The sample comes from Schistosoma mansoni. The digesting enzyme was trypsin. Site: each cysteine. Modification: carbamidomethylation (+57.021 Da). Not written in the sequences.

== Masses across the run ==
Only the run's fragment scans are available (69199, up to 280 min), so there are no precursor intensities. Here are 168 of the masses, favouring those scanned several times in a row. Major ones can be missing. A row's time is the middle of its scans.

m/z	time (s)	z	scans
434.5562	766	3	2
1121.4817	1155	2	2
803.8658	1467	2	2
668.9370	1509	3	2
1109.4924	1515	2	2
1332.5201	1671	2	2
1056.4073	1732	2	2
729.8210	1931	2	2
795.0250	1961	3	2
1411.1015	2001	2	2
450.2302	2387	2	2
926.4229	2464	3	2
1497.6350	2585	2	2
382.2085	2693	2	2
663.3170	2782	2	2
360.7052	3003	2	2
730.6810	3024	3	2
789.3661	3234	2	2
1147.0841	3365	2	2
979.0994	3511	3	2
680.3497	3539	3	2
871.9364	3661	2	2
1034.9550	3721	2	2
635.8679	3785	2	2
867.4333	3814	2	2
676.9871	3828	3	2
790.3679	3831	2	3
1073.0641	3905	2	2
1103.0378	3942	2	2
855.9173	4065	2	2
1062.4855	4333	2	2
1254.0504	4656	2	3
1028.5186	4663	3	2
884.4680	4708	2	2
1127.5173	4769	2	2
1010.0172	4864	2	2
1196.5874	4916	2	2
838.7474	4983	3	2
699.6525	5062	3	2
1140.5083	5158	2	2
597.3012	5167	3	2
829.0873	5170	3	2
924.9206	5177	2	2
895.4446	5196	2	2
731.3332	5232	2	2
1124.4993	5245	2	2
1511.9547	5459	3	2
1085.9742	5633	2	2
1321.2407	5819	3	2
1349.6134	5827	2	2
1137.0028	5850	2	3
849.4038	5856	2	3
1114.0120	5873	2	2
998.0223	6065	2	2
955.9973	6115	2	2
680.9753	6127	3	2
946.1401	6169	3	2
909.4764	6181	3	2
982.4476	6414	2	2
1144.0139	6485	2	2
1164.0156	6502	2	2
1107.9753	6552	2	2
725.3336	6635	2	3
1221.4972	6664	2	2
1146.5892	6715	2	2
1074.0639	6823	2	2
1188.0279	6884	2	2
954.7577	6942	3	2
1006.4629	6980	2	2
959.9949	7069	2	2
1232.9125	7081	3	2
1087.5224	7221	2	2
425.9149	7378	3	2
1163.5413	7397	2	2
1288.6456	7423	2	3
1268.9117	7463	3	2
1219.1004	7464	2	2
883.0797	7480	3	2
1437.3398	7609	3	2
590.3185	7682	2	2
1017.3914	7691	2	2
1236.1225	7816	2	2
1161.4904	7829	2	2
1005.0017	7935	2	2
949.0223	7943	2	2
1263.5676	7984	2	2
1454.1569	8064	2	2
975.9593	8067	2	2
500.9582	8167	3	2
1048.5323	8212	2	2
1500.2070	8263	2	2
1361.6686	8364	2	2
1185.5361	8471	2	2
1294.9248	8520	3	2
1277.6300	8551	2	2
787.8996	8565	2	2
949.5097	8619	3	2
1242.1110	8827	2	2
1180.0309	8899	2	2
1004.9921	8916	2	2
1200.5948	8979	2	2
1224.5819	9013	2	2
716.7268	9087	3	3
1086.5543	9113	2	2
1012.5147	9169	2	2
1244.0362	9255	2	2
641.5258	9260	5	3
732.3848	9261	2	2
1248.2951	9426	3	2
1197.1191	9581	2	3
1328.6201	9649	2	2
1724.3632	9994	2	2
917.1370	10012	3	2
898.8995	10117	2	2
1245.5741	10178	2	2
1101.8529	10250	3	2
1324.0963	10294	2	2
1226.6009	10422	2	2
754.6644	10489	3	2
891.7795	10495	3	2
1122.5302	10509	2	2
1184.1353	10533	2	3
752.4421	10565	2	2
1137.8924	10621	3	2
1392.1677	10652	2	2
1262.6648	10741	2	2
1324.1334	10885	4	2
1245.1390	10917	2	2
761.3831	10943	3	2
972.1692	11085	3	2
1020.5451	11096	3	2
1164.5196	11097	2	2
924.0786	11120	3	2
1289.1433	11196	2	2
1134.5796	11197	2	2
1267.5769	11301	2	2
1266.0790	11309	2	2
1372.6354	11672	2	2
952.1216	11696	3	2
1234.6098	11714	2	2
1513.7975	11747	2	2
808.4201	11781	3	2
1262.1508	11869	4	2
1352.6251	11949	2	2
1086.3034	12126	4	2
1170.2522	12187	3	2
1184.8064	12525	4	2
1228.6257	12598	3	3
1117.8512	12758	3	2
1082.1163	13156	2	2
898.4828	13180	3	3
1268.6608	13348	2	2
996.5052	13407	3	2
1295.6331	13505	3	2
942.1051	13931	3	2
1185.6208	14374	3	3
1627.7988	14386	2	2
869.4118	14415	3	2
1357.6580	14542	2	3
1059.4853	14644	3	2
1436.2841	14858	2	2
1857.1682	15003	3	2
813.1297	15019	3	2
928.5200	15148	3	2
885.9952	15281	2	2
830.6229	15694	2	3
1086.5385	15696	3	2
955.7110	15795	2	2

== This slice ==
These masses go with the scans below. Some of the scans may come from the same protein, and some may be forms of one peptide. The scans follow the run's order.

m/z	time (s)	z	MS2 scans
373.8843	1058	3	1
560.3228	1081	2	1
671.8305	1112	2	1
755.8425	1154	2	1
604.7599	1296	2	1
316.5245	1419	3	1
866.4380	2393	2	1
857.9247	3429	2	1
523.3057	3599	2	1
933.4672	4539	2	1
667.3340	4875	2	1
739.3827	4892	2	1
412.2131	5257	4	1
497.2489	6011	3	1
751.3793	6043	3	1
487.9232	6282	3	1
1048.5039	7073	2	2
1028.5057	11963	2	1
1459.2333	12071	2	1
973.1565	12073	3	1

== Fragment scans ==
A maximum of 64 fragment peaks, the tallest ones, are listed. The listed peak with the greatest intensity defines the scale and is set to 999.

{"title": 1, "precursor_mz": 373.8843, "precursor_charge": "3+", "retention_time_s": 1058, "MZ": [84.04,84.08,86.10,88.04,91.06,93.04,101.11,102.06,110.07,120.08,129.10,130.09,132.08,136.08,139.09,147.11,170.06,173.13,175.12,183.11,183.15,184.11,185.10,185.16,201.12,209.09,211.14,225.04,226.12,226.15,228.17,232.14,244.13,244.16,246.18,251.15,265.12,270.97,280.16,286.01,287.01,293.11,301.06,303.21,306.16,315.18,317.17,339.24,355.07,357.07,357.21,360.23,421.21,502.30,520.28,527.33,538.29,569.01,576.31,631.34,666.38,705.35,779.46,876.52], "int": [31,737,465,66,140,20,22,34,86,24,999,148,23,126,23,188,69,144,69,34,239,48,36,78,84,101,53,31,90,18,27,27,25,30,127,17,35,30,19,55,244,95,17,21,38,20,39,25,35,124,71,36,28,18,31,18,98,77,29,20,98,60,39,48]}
Matched peaks: 147.11: y1 +K, 246.18: y2 +V, 538.29: y4 +YE, 666.38: y5 +K, 779.46: y6 +I, 876.52: y7 +P, 244.13: b2 +DK, 129.10: y1-18, 130.09: y1-17, 228.17: y2-18, 357.21: y3-18, 520.28: y4-18, 226.12: b2-18, 88.04: a1, 339.24: KPI internal, 421.21: KYE internal, 502.30: PIKY internal, 631.34: PIKYE internal, 84.04: E-18 immonium, 84.08: K-17 immonium, 86.10: L/I immonium, 101.11: K immonium, 102.06: E immonium, 136.08: Y immonium
Proposed sequence: DKPIKYEVK [confident]
Source protein: Hsp90 co-chaperone (Tebp), putative (A0A3Q0KHL3)

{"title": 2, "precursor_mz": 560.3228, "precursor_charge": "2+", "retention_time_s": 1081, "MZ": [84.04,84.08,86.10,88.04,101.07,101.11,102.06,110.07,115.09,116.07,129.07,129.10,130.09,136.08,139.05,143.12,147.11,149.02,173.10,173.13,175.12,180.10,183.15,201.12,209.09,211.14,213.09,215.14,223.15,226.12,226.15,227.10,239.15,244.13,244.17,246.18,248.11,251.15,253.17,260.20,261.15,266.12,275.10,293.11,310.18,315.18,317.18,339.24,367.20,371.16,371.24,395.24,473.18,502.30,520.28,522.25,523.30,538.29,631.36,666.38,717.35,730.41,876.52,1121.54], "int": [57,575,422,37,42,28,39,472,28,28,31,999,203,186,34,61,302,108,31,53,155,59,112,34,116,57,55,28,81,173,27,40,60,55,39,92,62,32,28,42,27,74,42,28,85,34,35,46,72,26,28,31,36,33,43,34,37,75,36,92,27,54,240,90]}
The same neutral mass as scan 1, in a different charge state and at about the same time. Shared peaks include scan 1's b2, y1, y2, y4, y5 and y7.
Matched peaks: 147.11: y1 +K, 246.18: y2 +V, 538.29: y4 +YE, 666.38: y5 +K, 876.52: y7 +PI, 244.13: b2 +DK, 129.10: y1-18, 130.09: y1-17, 520.28: y4-18, 226.12: b2-18, 227.10: b2-17, 88.04: a1, 339.24: KPI internal, 502.30: PIKY internal, 730.41: PIKYEV internal, 84.04: E-18 immonium, 84.08: K-17 immonium, 86.10: L/I immonium, 101.11: K immonium, 102.06: E immonium, 136.08: Y immonium
Proposed sequence: DKPIKYEVK [confident]
Source protein: Hsp90 co-chaperone (Tebp), putative (A0A3Q0KHL3)

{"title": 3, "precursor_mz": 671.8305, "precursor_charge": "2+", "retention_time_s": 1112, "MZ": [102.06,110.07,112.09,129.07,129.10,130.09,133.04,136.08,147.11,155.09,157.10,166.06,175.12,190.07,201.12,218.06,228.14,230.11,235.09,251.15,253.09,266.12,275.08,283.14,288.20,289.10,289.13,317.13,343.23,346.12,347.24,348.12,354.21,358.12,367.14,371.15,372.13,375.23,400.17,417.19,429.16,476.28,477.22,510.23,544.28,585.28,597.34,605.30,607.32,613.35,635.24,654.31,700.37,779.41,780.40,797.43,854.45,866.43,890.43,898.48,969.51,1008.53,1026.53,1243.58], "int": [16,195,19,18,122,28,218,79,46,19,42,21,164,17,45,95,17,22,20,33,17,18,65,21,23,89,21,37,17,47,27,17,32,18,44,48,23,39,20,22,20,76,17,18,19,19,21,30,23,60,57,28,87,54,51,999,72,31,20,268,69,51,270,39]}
Matched peaks: 175.12: y1 +R, 288.20: y2 +I, 375.23: y3 +S, 476.28: y4 +T, 700.37: y6 +SH, 797.43: y7 +P, 898.48: y8 +T, 969.51: y9 +A, 1026.53: y10 +G, 1243.58: y12 +GC, 157.10: b2 +VG, 317.13: b3 +C, 779.41: y7-18, 780.40: y7-17, 129.10: a2, 289.13: a3, 129.07: GA internal, 190.07: GC-28 internal, 201.12: SI internal, 218.06: GC internal, 230.11: GAT internal, 275.08: GCG internal, 289.10: CGA internal, 346.12: GCGA internal, 510.23: PSHTS internal, 110.07: H immonium, 112.09: R-17 immonium, 133.04: C(cam) immonium
Proposed sequence: VGCGATPSHTSIR [confident]
Source protein: Transmembrane protein (G4M062)

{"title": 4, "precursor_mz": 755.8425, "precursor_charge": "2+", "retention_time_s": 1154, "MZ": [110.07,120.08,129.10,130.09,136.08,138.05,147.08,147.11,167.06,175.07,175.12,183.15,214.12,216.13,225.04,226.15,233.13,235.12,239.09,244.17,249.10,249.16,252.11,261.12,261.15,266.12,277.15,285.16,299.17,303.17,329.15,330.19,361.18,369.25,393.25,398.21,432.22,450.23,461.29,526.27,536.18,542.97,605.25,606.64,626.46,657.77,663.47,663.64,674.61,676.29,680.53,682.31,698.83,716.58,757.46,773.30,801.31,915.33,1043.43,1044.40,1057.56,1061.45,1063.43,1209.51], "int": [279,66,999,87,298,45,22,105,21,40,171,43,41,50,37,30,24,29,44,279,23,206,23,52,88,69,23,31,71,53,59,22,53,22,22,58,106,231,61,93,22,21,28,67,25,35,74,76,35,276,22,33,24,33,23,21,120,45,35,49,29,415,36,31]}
Matched peaks: 147.11: y1 +K, 261.15: y2 +N, 398.21: y3 +H, 526.27: y5 +GA, 1061.45: y9, 175.07: b2 +SS, 303.17: b3 +K, 450.23: b4 +F, 129.10: y1-18, 130.09: y1-17, 1043.43: y9-18, 1044.40: y9-17, 285.16: b3-18, 432.22: b4-18, 147.08: a2, 266.12: GAH internal, 536.18: PYCD internal, 120.08: F immonium, 136.08: Y immonium
Proposed sequence: SSKFPYCDGAHNK [confident]
Source protein: CDGSH iron-sulfur domain-containing protein 2 homologue (Q15ES6)

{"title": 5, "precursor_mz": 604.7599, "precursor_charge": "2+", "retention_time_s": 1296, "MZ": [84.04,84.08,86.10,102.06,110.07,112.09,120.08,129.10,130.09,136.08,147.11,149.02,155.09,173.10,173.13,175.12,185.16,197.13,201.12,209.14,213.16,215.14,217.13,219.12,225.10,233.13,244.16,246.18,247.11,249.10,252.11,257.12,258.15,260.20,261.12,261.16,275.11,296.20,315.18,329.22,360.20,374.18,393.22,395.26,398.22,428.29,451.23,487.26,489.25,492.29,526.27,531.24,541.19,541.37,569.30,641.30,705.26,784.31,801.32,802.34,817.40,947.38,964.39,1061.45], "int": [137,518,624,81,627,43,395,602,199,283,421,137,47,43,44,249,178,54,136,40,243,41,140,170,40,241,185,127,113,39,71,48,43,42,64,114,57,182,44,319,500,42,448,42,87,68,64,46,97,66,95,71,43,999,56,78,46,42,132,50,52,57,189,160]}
Against scan 4, the neutral mass is about 302.17 Da lighter. Shared peaks include scan 4's y1, y2, y3, y5 and y9.
Matched peaks: 147.11: y1 +K, 261.16: y2 +N, 398.22: y3 +H, 526.27: y5 +GA, 641.30: y6 +D, 801.32: y7 +C, 964.39: y8 +Y, 1061.45: y9 +P, 129.10: y1-18, 130.09: y1-17, 784.31: y7-17, 947.38: y8-17, 217.13: a2, 84.08: K-17 immonium, 110.07: H immonium, 120.08: F immonium, 136.08: Y immonium
Proposed sequence: FPYCDGAHNK [confident]
Source protein: CDGSH iron-sulfur domain-containing protein 2 homologue (Q15ES6)

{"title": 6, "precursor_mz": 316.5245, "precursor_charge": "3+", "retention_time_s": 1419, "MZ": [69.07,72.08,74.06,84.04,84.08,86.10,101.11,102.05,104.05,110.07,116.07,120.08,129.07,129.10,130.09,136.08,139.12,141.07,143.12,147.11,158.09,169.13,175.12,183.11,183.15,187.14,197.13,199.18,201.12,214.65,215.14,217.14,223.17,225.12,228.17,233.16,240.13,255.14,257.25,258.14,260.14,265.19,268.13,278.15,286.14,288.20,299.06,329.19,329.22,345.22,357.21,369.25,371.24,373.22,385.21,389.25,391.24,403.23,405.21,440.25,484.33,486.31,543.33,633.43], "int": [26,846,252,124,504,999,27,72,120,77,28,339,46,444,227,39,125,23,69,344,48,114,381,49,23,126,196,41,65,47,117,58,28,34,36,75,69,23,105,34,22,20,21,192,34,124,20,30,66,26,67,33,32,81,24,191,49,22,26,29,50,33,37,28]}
Matched peaks: 147.11: y1 +K, 74.06: y1^2, 278.15: y2 +M, 391.24: y3 +L, 228.17: b2 +VK, 357.21: b3 +E, 129.10: y1-18, 130.09: y1-17, 260.14: y2-18, 183.11: VT-18 internal, 187.14: TL-28 internal, 197.13: TL-18 internal, 201.12: VT internal, 215.14: TL internal, 240.13: KE-18 internal, 258.14: KE internal, 72.08: V immonium, 84.04: E-18 immonium, 84.08: K-17 immonium, 86.10: L/I immonium, 101.11: K immonium, 102.05: E immonium, 104.05: M immonium
Proposed sequence: VKEVTLMK [confident]
Source protein: Protein quiver (G4VKC4)

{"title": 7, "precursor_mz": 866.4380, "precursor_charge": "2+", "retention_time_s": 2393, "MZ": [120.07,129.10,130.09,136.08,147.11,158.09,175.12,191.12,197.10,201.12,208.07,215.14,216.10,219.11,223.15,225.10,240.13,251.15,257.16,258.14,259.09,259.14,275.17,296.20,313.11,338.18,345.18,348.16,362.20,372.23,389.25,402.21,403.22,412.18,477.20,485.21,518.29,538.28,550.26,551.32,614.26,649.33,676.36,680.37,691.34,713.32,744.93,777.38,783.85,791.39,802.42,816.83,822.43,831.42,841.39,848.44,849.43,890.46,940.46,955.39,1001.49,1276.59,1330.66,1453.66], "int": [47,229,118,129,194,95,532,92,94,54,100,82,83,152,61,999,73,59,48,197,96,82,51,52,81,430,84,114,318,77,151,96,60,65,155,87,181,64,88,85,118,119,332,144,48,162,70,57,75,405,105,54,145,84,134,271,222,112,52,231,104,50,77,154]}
Matched peaks: 147.11: y1 +K, 275.17: y2 +Q, 362.20: y3 +S, 676.36: y7, 791.39: y8 +N(deam), 890.46: y9 +V, 225.10: b2 +SH, 338.18: b3 +I, 485.21: b4 +M(ox), 614.26: b5 +E, 713.32: b6 +V, 841.39: b7 +Q, 940.46: b8 +V, 129.10: y1-18, 130.09: y1-17, 257.16: y2-18, 258.14: y2-17, 345.18: y3-17, 1001.49: y10-17, 550.26: b5-64, 649.33: b6-64, 777.38: b7-64, 783.85: b15-18^2, 197.10: a2, 201.12: TV internal, 216.10: SQ internal, 223.15: HI-28 internal, 251.15: HI internal
Proposed sequence: SHIM(ox)EVQVN(deam)GGTVSQK via the M+1 peak [fairly confident]
Source protein: Putative 60s ribosomal protein L3 (A0A3Q0KFH7)

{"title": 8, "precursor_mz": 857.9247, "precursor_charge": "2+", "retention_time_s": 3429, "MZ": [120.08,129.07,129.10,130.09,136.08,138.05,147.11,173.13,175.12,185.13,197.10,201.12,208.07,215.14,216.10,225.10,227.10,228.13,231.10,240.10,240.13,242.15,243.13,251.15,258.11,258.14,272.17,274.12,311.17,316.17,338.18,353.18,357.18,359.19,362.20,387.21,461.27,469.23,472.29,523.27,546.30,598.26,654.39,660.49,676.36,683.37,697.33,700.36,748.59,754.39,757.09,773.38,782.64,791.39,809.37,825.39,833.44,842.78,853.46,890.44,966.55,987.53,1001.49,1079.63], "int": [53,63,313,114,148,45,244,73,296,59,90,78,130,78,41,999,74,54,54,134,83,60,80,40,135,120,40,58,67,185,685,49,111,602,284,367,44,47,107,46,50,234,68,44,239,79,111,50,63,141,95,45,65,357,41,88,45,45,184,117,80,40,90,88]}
Matched peaks: 147.11: y1 +K, 362.20: y3 +SQ, 461.27: y4 +V, 676.36: y7 +GGT, 791.39: y8 +N(deam), 890.44: y9 +V, 225.10: b2 +SH, 338.18: b3 +I, 469.23: b4 +M, 598.26: b5 +E, 697.33: b6 +V, 825.39: b7 +Q, 129.10: y1-18, 130.09: y1-17, 258.14: y2-17, 773.38: y8-18, 1001.49: y10-17, 197.10: a2, 173.13: TV-28 internal, 201.12: TV internal, 216.10: SQ internal, 228.13: VQ internal, 251.15: HI internal, 357.18: EVQ internal
Proposed sequence: SHIMEVQVN(deam)GGTVSQK [confident]
Source protein: Putative 60s ribosomal protein L3 (A0A3Q0KFH7)

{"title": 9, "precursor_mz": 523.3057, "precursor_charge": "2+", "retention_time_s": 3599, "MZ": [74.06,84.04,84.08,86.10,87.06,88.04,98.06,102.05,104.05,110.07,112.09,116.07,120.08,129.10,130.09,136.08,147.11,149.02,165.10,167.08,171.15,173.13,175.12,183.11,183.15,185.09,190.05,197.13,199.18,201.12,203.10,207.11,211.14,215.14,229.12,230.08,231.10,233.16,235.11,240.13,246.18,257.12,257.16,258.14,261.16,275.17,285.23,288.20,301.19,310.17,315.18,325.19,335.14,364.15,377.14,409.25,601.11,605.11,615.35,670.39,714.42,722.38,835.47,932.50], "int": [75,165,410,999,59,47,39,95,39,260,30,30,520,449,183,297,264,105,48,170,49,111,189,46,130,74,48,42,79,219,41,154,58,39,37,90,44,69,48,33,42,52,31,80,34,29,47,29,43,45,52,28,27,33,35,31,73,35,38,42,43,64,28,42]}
Matched peaks: 147.11: y1 +K, 275.17: y2 +Q, 722.38: y6, 835.47: y7 +I, 211.14: b2 +IP, 129.10: y1-18, 130.09: y1-17, 257.16: y2-18, 258.14: y2-17, 183.15: a2, 325.19: PIN internal, 335.14: NYG internal, 84.04: Q-17 immonium, 84.08: K-17 immonium, 86.10: L/I immonium, 87.06: N immonium, 136.08: Y immonium
Proposed sequence: IPINYGIQK [confident]
Source protein: CDGSH iron-sulfur domain-containing protein 2 homologue (Q15ES6)

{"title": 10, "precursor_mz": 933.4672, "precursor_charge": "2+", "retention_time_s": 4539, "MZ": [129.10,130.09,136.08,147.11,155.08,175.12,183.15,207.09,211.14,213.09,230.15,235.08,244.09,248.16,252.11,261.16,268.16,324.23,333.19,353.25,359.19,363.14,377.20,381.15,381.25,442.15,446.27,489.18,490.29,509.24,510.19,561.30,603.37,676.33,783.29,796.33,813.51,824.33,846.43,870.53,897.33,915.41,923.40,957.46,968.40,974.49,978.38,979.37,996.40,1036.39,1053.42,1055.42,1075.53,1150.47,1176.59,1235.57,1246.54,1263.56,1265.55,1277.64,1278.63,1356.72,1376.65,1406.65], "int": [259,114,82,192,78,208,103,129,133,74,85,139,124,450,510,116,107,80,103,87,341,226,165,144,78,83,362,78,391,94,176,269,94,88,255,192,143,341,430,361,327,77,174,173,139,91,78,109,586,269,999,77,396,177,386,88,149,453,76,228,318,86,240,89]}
Matched peaks: 147.11: y1 +K, 248.16: y2 +T, 377.20: y3 +E, 490.29: y4 +I, 603.37: y5 +I, 813.51: y7 +PL, 870.53: y8 +G, 1356.72: y13, 252.11: b2 +HN, 381.15: b3 +E, 510.19: b4 +E, 783.29: b7 +TGD, 897.33: b8 +N, 996.40: b9 +V, 1053.42: b10 +G, 1150.47: b11 +P, 1263.56: b12 +L, 1376.65: b13 +I, 129.10: y1-18, 130.09: y1-17, 230.15: y2-18, 359.19: y3-18, 235.08: b2-17, 363.14: b3-18, 978.38: b9-18, 979.37: b9-17, 1036.39: b10-17, 1246.54: b12-17, 968.40: a9, 1235.57: a12, 155.08: GP internal, 183.15: PL-28 internal, 211.14: PL internal, 244.09: NE internal, 268.16: GPL internal, 324.23: PLI internal, 381.25: GPLI internal
Proposed sequence: HNEETGDNVGPLIIETK [confident]
Source protein: CDGSH iron-sulfur domain-containing protein 2 homologue (Q15ES6)

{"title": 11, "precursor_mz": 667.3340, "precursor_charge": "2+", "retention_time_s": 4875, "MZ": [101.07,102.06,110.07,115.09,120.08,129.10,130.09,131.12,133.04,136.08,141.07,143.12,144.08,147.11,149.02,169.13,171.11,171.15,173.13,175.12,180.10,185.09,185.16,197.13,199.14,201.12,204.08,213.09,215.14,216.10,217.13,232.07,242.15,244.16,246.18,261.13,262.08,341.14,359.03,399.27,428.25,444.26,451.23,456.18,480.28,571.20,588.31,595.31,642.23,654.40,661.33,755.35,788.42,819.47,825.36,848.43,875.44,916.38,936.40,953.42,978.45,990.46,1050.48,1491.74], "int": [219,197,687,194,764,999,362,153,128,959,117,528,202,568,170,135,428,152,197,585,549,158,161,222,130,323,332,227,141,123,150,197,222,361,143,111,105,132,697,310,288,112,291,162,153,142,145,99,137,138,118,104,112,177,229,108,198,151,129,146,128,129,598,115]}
Matched peaks: 147.11: y1 +K, 246.18: y2 +V, 480.28: y4 +AY, 595.31: y5 +D, 825.36: y7 +DD, 953.42: y8 +Q, 1050.48: y9 +P, 171.11: b2 +GI, 129.10: y1-18, 130.09: y1-17, 936.40: y8-17, 143.12: a2, 341.14: PQD internal, 571.20: PQDDD internal, 642.23: PQDDDA internal, 101.07: Q immonium, 136.08: Y immonium
Proposed sequence: GIIPQDDDAYVK [confident]
Source protein: Transmembrane protein (G4M062)

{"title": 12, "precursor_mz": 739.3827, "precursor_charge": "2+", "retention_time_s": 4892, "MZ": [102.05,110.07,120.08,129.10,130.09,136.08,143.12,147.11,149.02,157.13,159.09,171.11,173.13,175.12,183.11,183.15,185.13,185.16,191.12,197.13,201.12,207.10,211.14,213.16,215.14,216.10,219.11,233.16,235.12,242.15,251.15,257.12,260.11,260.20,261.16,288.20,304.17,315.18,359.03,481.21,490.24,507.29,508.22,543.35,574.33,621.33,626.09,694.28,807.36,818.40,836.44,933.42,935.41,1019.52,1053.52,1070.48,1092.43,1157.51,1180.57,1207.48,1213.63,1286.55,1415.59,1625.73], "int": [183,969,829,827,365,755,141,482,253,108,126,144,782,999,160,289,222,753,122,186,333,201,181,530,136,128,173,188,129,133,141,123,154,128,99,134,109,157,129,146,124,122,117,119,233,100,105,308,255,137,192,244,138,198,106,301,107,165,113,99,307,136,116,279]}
Matched peaks: 147.11: y1 +K, 1180.57: y10, 201.12: b2 +SL, 129.10: y1-18, 130.09: y1-17, 1213.63: y11-64, 183.11: b2-18, 173.13: a2, 110.07: H immonium, 120.08: F immonium, 136.08: Y immonium
Proposed sequence: SLPPHLTAFM(ox)GYK [fairly confident]
Source protein: Putative 60s ribosomal protein L3 (A0A3Q0KFH7)

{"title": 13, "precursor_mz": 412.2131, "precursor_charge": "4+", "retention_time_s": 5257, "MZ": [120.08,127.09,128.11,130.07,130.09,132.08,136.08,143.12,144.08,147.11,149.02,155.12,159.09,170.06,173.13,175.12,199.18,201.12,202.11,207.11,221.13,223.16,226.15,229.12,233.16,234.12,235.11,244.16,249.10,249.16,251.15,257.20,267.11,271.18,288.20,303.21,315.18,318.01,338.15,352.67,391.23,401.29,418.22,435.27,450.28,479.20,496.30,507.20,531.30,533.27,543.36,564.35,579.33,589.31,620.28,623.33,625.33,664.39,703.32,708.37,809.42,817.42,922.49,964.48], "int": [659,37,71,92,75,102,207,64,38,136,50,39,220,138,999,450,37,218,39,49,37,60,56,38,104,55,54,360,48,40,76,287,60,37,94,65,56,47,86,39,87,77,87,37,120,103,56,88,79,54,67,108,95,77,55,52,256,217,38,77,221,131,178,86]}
Matched peaks: 175.12: y1 +R, 303.21: y2 +K, 450.28: y3 +F, 579.33: y4 +E, 708.37: y5 +E, 809.42: y6 +T, 922.49: y7 +L, 201.12: b2 +TV, 173.13: a2, 223.16: HL-28 internal, 249.10: EH-18 internal, 251.15: HL internal, 267.11: EH internal, 338.15: AEH internal, 120.08: F immonium, 159.09: W immonium
Proposed sequence: TVWAEHLTEEFKR [confident]
Source protein: Putative 60s ribosomal protein L3 (A0A3Q0KFH7)

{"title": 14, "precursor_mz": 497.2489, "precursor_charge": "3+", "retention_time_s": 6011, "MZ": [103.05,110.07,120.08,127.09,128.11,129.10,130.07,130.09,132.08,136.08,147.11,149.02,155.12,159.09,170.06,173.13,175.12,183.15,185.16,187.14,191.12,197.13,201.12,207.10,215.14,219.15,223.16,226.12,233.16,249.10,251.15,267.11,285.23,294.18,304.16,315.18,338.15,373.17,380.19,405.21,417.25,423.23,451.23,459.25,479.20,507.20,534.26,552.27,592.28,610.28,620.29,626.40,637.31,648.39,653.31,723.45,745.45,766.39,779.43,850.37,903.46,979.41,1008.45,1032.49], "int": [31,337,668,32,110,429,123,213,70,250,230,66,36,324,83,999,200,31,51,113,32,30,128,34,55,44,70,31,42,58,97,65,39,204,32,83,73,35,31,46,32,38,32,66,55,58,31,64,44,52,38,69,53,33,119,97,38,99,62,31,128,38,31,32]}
Against scan 13, this peptide measures about 156.10 Da lighter. Recurring here: that scan's b2. Shifted by that mass: scan 13's y2 to 147.11 (y1 here), y3 to 294.18 (y2 here), y4 to 423.23 (y3 here), y5 to 552.27 (y4 here), y6 to 653.31 (y5 here).
Matched peaks: 147.11: y1 +K, 294.18: y2 +F, 423.23: y3 +E, 552.27: y4 +E, 653.31: y5 +T, 766.39: y6 +L, 903.46: y7 +H, 1032.49: y8 +E, 201.12: b2 +TV, 534.26: b9^2, 129.10: y1-18, 130.09: y1-17, 405.21: y3-18, 173.13: a2, 187.14: LT-28 internal, 197.13: LT-18 internal, 215.14: LT internal, 223.16: HL-28 internal, 249.10: EH-18 internal, 251.15: HL internal, 267.11: EH internal, 338.15: AEH internal, 380.19: EHL internal, 451.23: AEHL internal, 110.07: H immonium, 120.08: F immonium, 159.09: W immonium
Proposed sequence: TVWAEHLTEEFK [confident]
Source protein: Putative 60s ribosomal protein L3 (A0A3Q0KFH7)

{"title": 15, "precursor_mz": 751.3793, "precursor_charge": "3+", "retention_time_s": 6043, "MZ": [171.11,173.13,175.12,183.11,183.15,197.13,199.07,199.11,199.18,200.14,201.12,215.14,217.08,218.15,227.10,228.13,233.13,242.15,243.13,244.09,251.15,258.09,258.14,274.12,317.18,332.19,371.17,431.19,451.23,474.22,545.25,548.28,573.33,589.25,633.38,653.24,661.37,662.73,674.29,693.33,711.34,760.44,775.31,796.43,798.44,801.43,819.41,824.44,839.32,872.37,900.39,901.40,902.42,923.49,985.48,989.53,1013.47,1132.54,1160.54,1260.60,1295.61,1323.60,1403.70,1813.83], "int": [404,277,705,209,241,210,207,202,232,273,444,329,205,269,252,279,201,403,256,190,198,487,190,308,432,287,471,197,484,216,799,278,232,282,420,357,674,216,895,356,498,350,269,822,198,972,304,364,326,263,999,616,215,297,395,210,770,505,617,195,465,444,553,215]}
Matched peaks: 218.15: y2 +AK, 332.19: y3 +N, 801.43: y7, 545.25: b4, 674.29: b5 +E, 900.39: b7 +PE, 1013.47: b8 +L, 1160.54: b9 +F, 1323.60: b10 +Y, 200.14: y2-18, 201.12: y2-17, 1295.61: a10, 371.17: PCI internal
Proposed sequence: RCLDEPELFYKPCIVNAK [confident]
Source protein: Protein quiver (G4VKC4)

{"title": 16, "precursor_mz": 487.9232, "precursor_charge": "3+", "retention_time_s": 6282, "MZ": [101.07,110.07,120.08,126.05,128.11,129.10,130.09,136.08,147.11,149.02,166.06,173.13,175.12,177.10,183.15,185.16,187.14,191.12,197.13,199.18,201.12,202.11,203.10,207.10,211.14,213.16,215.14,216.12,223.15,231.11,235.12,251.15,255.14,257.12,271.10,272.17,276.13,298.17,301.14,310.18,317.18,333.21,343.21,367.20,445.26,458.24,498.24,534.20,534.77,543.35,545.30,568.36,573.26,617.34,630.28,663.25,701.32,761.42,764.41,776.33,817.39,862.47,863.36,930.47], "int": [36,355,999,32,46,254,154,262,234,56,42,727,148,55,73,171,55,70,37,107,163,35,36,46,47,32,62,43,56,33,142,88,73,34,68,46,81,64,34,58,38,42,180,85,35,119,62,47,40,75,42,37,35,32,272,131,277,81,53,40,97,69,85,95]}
Matched peaks: 147.11: y1 +K, 310.18: y2 +Y, 367.20: y3 +G, 498.24: y4 +M, 817.39: y7 +TAF, 930.47: y8 +L, 201.12: b2 +SL, 129.10: y1-18, 130.09: y1-17, 173.13: a2, 183.15: LP-28 internal, 187.14: LT-28 internal, 197.13: LT-18 internal, 211.14: LP internal, 215.14: LT internal, 223.15: HL-28 internal, 235.12: PH internal, 251.15: HL internal, 445.26: LPPH internal, 617.34: PPHLTA internal, 110.07: H immonium, 120.08: F immonium, 136.08: Y immonium
Proposed sequence: SLPPHLTAFMGYK [confident]
Source protein: Putative 60s ribosomal protein L3 (A0A3Q0KFH7)

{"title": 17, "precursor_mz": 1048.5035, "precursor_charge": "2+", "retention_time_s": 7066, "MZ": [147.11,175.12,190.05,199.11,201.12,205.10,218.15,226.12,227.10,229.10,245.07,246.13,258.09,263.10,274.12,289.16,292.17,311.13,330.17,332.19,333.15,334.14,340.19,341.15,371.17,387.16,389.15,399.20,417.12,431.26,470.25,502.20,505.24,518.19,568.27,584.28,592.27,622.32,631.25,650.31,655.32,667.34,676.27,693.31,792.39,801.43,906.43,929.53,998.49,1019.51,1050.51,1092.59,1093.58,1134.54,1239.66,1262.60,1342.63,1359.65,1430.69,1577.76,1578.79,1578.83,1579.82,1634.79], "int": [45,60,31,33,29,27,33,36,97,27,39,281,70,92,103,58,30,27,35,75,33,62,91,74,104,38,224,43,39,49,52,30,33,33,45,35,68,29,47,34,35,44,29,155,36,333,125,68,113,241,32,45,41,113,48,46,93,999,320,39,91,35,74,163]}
Against scan 15, the neutral mass is about 156.12 Da lighter. Shared peaks include scan 15's y2, y3 and y7.
Matched peaks: 147.11: y1 +K, 218.15: y2 +A, 332.19: y3 +N, 431.26: y4 +V, 801.43: y7 +PCI, 929.53: y8 +K, 1092.59: y9 +Y, 1239.66: y10 +F, 1578.83: y13 +PEL, 274.12: b2 +CL, 389.15: b3 +D, 518.19: b4 +E, 201.12: y2-17, 246.13: a2, 340.19: PEL internal, 371.17: PCI internal, 470.25: PCIV internal, 584.28: PCIVN internal, 655.32: PCIVNA internal
Proposed sequence: CLDEPELFYKPCIVNAK [fairly confident]
Source protein: Protein quiver (G4VKC4)
Probable second peptide in the scan: FDAQGFAPQDINVTSSENR/2 at m/z 1048.49, with 175.12: y1, 263.10: b2, 289.16: y2, 334.14: b3, 505.24: y4, 592.27: y5, 693.31: y6, 906.43: y8, 1019.51: y9, 1134.54: y10, 1262.60: y11, 1359.65: y12, 1430.69: y13, 1577.76: y14, 1634.79: y15

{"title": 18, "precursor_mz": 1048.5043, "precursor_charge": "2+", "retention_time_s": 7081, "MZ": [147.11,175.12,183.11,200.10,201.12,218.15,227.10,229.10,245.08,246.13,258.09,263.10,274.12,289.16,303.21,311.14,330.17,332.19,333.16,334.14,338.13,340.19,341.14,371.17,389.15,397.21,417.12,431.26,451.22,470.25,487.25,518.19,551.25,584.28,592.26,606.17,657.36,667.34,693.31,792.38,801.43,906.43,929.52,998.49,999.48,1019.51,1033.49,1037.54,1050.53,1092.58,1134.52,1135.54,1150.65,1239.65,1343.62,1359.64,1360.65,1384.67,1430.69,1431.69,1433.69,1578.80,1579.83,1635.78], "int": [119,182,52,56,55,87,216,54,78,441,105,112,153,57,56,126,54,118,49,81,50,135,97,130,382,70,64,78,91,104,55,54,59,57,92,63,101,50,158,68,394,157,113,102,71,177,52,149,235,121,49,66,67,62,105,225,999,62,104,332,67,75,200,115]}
Same precursor as scan 17 and at about the same time. Shared peaks include that scan's y1, y2, y3, y4, y7, y8, y9 and y10.
Matched peaks: 147.11: y1 +K, 218.15: y2 +A, 332.19: y3 +N, 431.26: y4 +V, 801.43: y7 +PCI, 929.52: y8 +K, 1092.58: y9 +Y, 1239.65: y10 +F, 274.12: b2 +CL, 389.15: b3 +D, 518.19: b4 +E, 201.12: y2-17, 246.13: a2, 340.19: PEL internal, 371.17: PCI internal, 470.25: PCIV internal, 487.25: PELF internal
Proposed sequence: CLDEPELFYKPCIVNAK [fairly confident]
Source protein: Protein quiver (G4VKC4)
Probable second peptide in the scan: FDAQGFAPQDINVTSSENR/2 at m/z 1048.49, with 175.12: y1, 263.10: b2, 289.16: y2, 334.14: b3, 592.26: y5, 693.31: y6, 792.38: y7, 906.43: y8, 1019.51: y9, 1359.64: y12, 1430.69: y13

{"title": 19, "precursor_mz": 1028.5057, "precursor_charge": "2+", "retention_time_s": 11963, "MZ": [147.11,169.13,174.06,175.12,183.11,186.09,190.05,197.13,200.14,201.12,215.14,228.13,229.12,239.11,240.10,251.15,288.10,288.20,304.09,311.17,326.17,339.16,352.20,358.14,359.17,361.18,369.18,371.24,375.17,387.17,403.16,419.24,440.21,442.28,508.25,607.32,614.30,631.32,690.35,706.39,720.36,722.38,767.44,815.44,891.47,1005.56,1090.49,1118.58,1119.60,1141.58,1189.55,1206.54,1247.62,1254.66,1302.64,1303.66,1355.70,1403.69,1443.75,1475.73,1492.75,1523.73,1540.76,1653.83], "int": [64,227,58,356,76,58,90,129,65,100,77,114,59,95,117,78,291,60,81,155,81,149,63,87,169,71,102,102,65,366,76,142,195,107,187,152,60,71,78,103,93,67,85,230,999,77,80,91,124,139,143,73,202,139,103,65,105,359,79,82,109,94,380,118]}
Matched peaks: 175.12: y1 +R, 288.20: y2 +L, 419.24: y3 +M, 631.32: y5 +PD, 815.44: y7 +IA, 1090.49: y9 +CD, 1189.55: y10 +V, 1302.64: y11 +I, 1403.69: y12 +T, 1540.76: y13 +H, 1653.83: y14 +L, 190.05: b1 +(ac)-M(ox), 304.09: b2 +N, 403.16: b3 +V, 614.30: y5-17, 1523.73: y13-17, 240.10: b2-64, 339.16: b3-64, 690.35: b6-64, 375.17: a3
Proposed sequence: (ac)-M(ox)NVLHTIVCDIAPDMLR [confident]
Source protein: CDGSH iron-sulfur domain-containing protein 2 homologue (Q15ES6)

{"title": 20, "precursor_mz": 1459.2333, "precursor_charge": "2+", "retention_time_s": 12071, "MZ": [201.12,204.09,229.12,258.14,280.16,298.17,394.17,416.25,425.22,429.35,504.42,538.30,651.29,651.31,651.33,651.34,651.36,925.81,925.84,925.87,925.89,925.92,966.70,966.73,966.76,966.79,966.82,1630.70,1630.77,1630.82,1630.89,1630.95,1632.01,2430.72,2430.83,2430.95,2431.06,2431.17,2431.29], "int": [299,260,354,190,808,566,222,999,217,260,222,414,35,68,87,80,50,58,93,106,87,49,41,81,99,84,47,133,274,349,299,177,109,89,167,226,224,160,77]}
Matched peaks: 416.25: y4, 1630.89: y16, 229.12: b2 +EV, 2431.17: b22, 201.12: a2, 280.16: PVT-18 internal, 298.17: PVT internal, 425.22: PPMV internal, 538.30: PPMVI internal
Proposed sequence: EVVEPVTIMECPPMVIVGMVGYAPTAK [tentative]
Source protein: Putative 60s ribosomal protein L3 (A0A3Q0KFH7), if the peptide is right

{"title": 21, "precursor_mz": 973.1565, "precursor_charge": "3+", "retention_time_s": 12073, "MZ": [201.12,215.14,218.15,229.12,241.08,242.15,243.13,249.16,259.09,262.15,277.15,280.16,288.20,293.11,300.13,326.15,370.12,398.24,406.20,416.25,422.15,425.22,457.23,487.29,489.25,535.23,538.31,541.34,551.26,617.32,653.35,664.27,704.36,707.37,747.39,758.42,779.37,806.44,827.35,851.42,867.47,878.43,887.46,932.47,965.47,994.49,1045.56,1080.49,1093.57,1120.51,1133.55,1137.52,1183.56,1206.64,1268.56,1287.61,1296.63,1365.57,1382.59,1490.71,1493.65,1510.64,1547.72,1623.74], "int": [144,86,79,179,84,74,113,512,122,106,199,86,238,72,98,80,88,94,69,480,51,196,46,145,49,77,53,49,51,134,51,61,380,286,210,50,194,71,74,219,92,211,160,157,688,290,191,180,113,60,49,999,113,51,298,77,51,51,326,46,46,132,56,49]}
Matched peaks: 218.15: y2 +AK, 416.25: y4 +PT, 487.29: y5 +A, 707.37: y7 +GY, 806.44: y8 +V, 994.49: y10 +GM, 1093.57: y11 +V, 1206.64: y12 +I, 229.12: b2 +EV, 457.23: b4 +VE, 653.35: b6 +PV, 867.47: b8 +TI, 1287.61: b11 +MEC, 398.24: y4-18, 201.12: a2, 326.15: PPM internal, 425.22: PPMV internal
Proposed sequence: EVVEPVTIMECPPMVIVGMVGYAPTAK [confident]
Source protein: Putative 60s ribosomal protein L3 (A0A3Q0KFH7)
Probable second peptide in the scan: YLEEEYIKDLLQNMGDNFSAEEIR/3 at m/z 973.79, with 277.15: b2, 288.20: y2, 406.20: b3, 617.32: y5, 704.36: y6, 827.35: b6, 851.42: y7, 965.47: y8, 1080.49: y9, 1137.52: y10, 1183.56: b9, 1268.56: y11, 1296.63: b10, 1382.59: y12, 1623.74: y14

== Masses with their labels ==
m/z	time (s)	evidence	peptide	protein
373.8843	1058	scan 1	DKPIKYEVK	Hsp90 co-chaperone (Tebp), putative (A0A3Q0KHL3)
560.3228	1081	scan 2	DKPIKYEVK	Hsp90 co-chaperone (Tebp), putative (A0A3Q0KHL3)
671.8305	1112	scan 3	VGCGATPSHTSIR	Transmembrane protein (G4M062)
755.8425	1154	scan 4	SSKFPYCDGAHNK	CDGSH iron-sulfur domain-containing protein 2 homologue (Q15ES6)
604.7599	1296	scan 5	FPYCDGAHNK	CDGSH iron-sulfur domain-containing protein 2 homologue (Q15ES6)
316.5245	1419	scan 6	VKEVTLMK	Protein quiver (G4VKC4)
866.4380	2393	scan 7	SHIM(ox)EVQVN(deam)GGTVSQK via the M+1 peak	Putative 60s ribosomal protein L3 (A0A3Q0KFH7)
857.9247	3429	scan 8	SHIMEVQVN(deam)GGTVSQK	Putative 60s ribosomal protein L3 (A0A3Q0KFH7)
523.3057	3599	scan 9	IPINYGIQK	CDGSH iron-sulfur domain-containing protein 2 homologue (Q15ES6)
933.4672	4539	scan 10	HNEETGDNVGPLIIETK	CDGSH iron-sulfur domain-containing protein 2 homologue (Q15ES6)
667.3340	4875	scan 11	GIIPQDDDAYVK	Transmembrane protein (G4M062)
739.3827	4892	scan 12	SLPPHLTAFM(ox)GYK	Putative 60s ribosomal protein L3 (A0A3Q0KFH7)
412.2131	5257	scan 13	TVWAEHLTEEFKR	Putative 60s ribosomal protein L3 (A0A3Q0KFH7)
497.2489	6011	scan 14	TVWAEHLTEEFK	Putative 60s ribosomal protein L3 (A0A3Q0KFH7)
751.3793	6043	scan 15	RCLDEPELFYKPCIVNAK	Protein quiver (G4VKC4)
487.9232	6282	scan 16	SLPPHLTAFMGYK	Putative 60s ribosomal protein L3 (A0A3Q0KFH7)
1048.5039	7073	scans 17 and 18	CLDEPELFYKPCIVNAK	Protein quiver (G4VKC4)
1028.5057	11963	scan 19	(ac)-M(ox)NVLHTIVCDIAPDMLR	CDGSH iron-sulfur domain-containing protein 2 homologue (Q15ES6)
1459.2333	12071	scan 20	EVVEPVTIMECPPMVIVGMVGYAPTAK (uncertain)	Putative 60s ribosomal protein L3 (A0A3Q0KFH7), if the peptide is right
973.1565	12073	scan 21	EVVEPVTIMECPPMVIVGMVGYAPTAK	Putative 60s ribosomal protein L3 (A0A3Q0KFH7)

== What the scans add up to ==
- Scans 3 and 11: 2 peptides of Transmembrane protein (G4M062). These scans cover residues 82-94 and 180-191 of its 305 residues.
- Scans 4, 5, 9, 10 and 19: 5 peptides of CDGSH iron-sulfur domain-containing protein 2 homologue (Q15ES6). These scans cover residues 1-17, 66-74 and 100-129 of its 132 residues.
- Scans 6, 15, 17 and 18: 3 peptides of Protein quiver (G4VKC4). These scans cover residues 64-81 and 103-110 of its 177 residues.
- Scans 7, 8, 12, 13, 14, 16 and 21: 5 peptides of Putative 60s ribosomal protein L3 (A0A3Q0KFH7). These scans cover residues 38-50, 71-97, 104-116 and 178-193 of its 419 residues. Scan 20 may belong here too.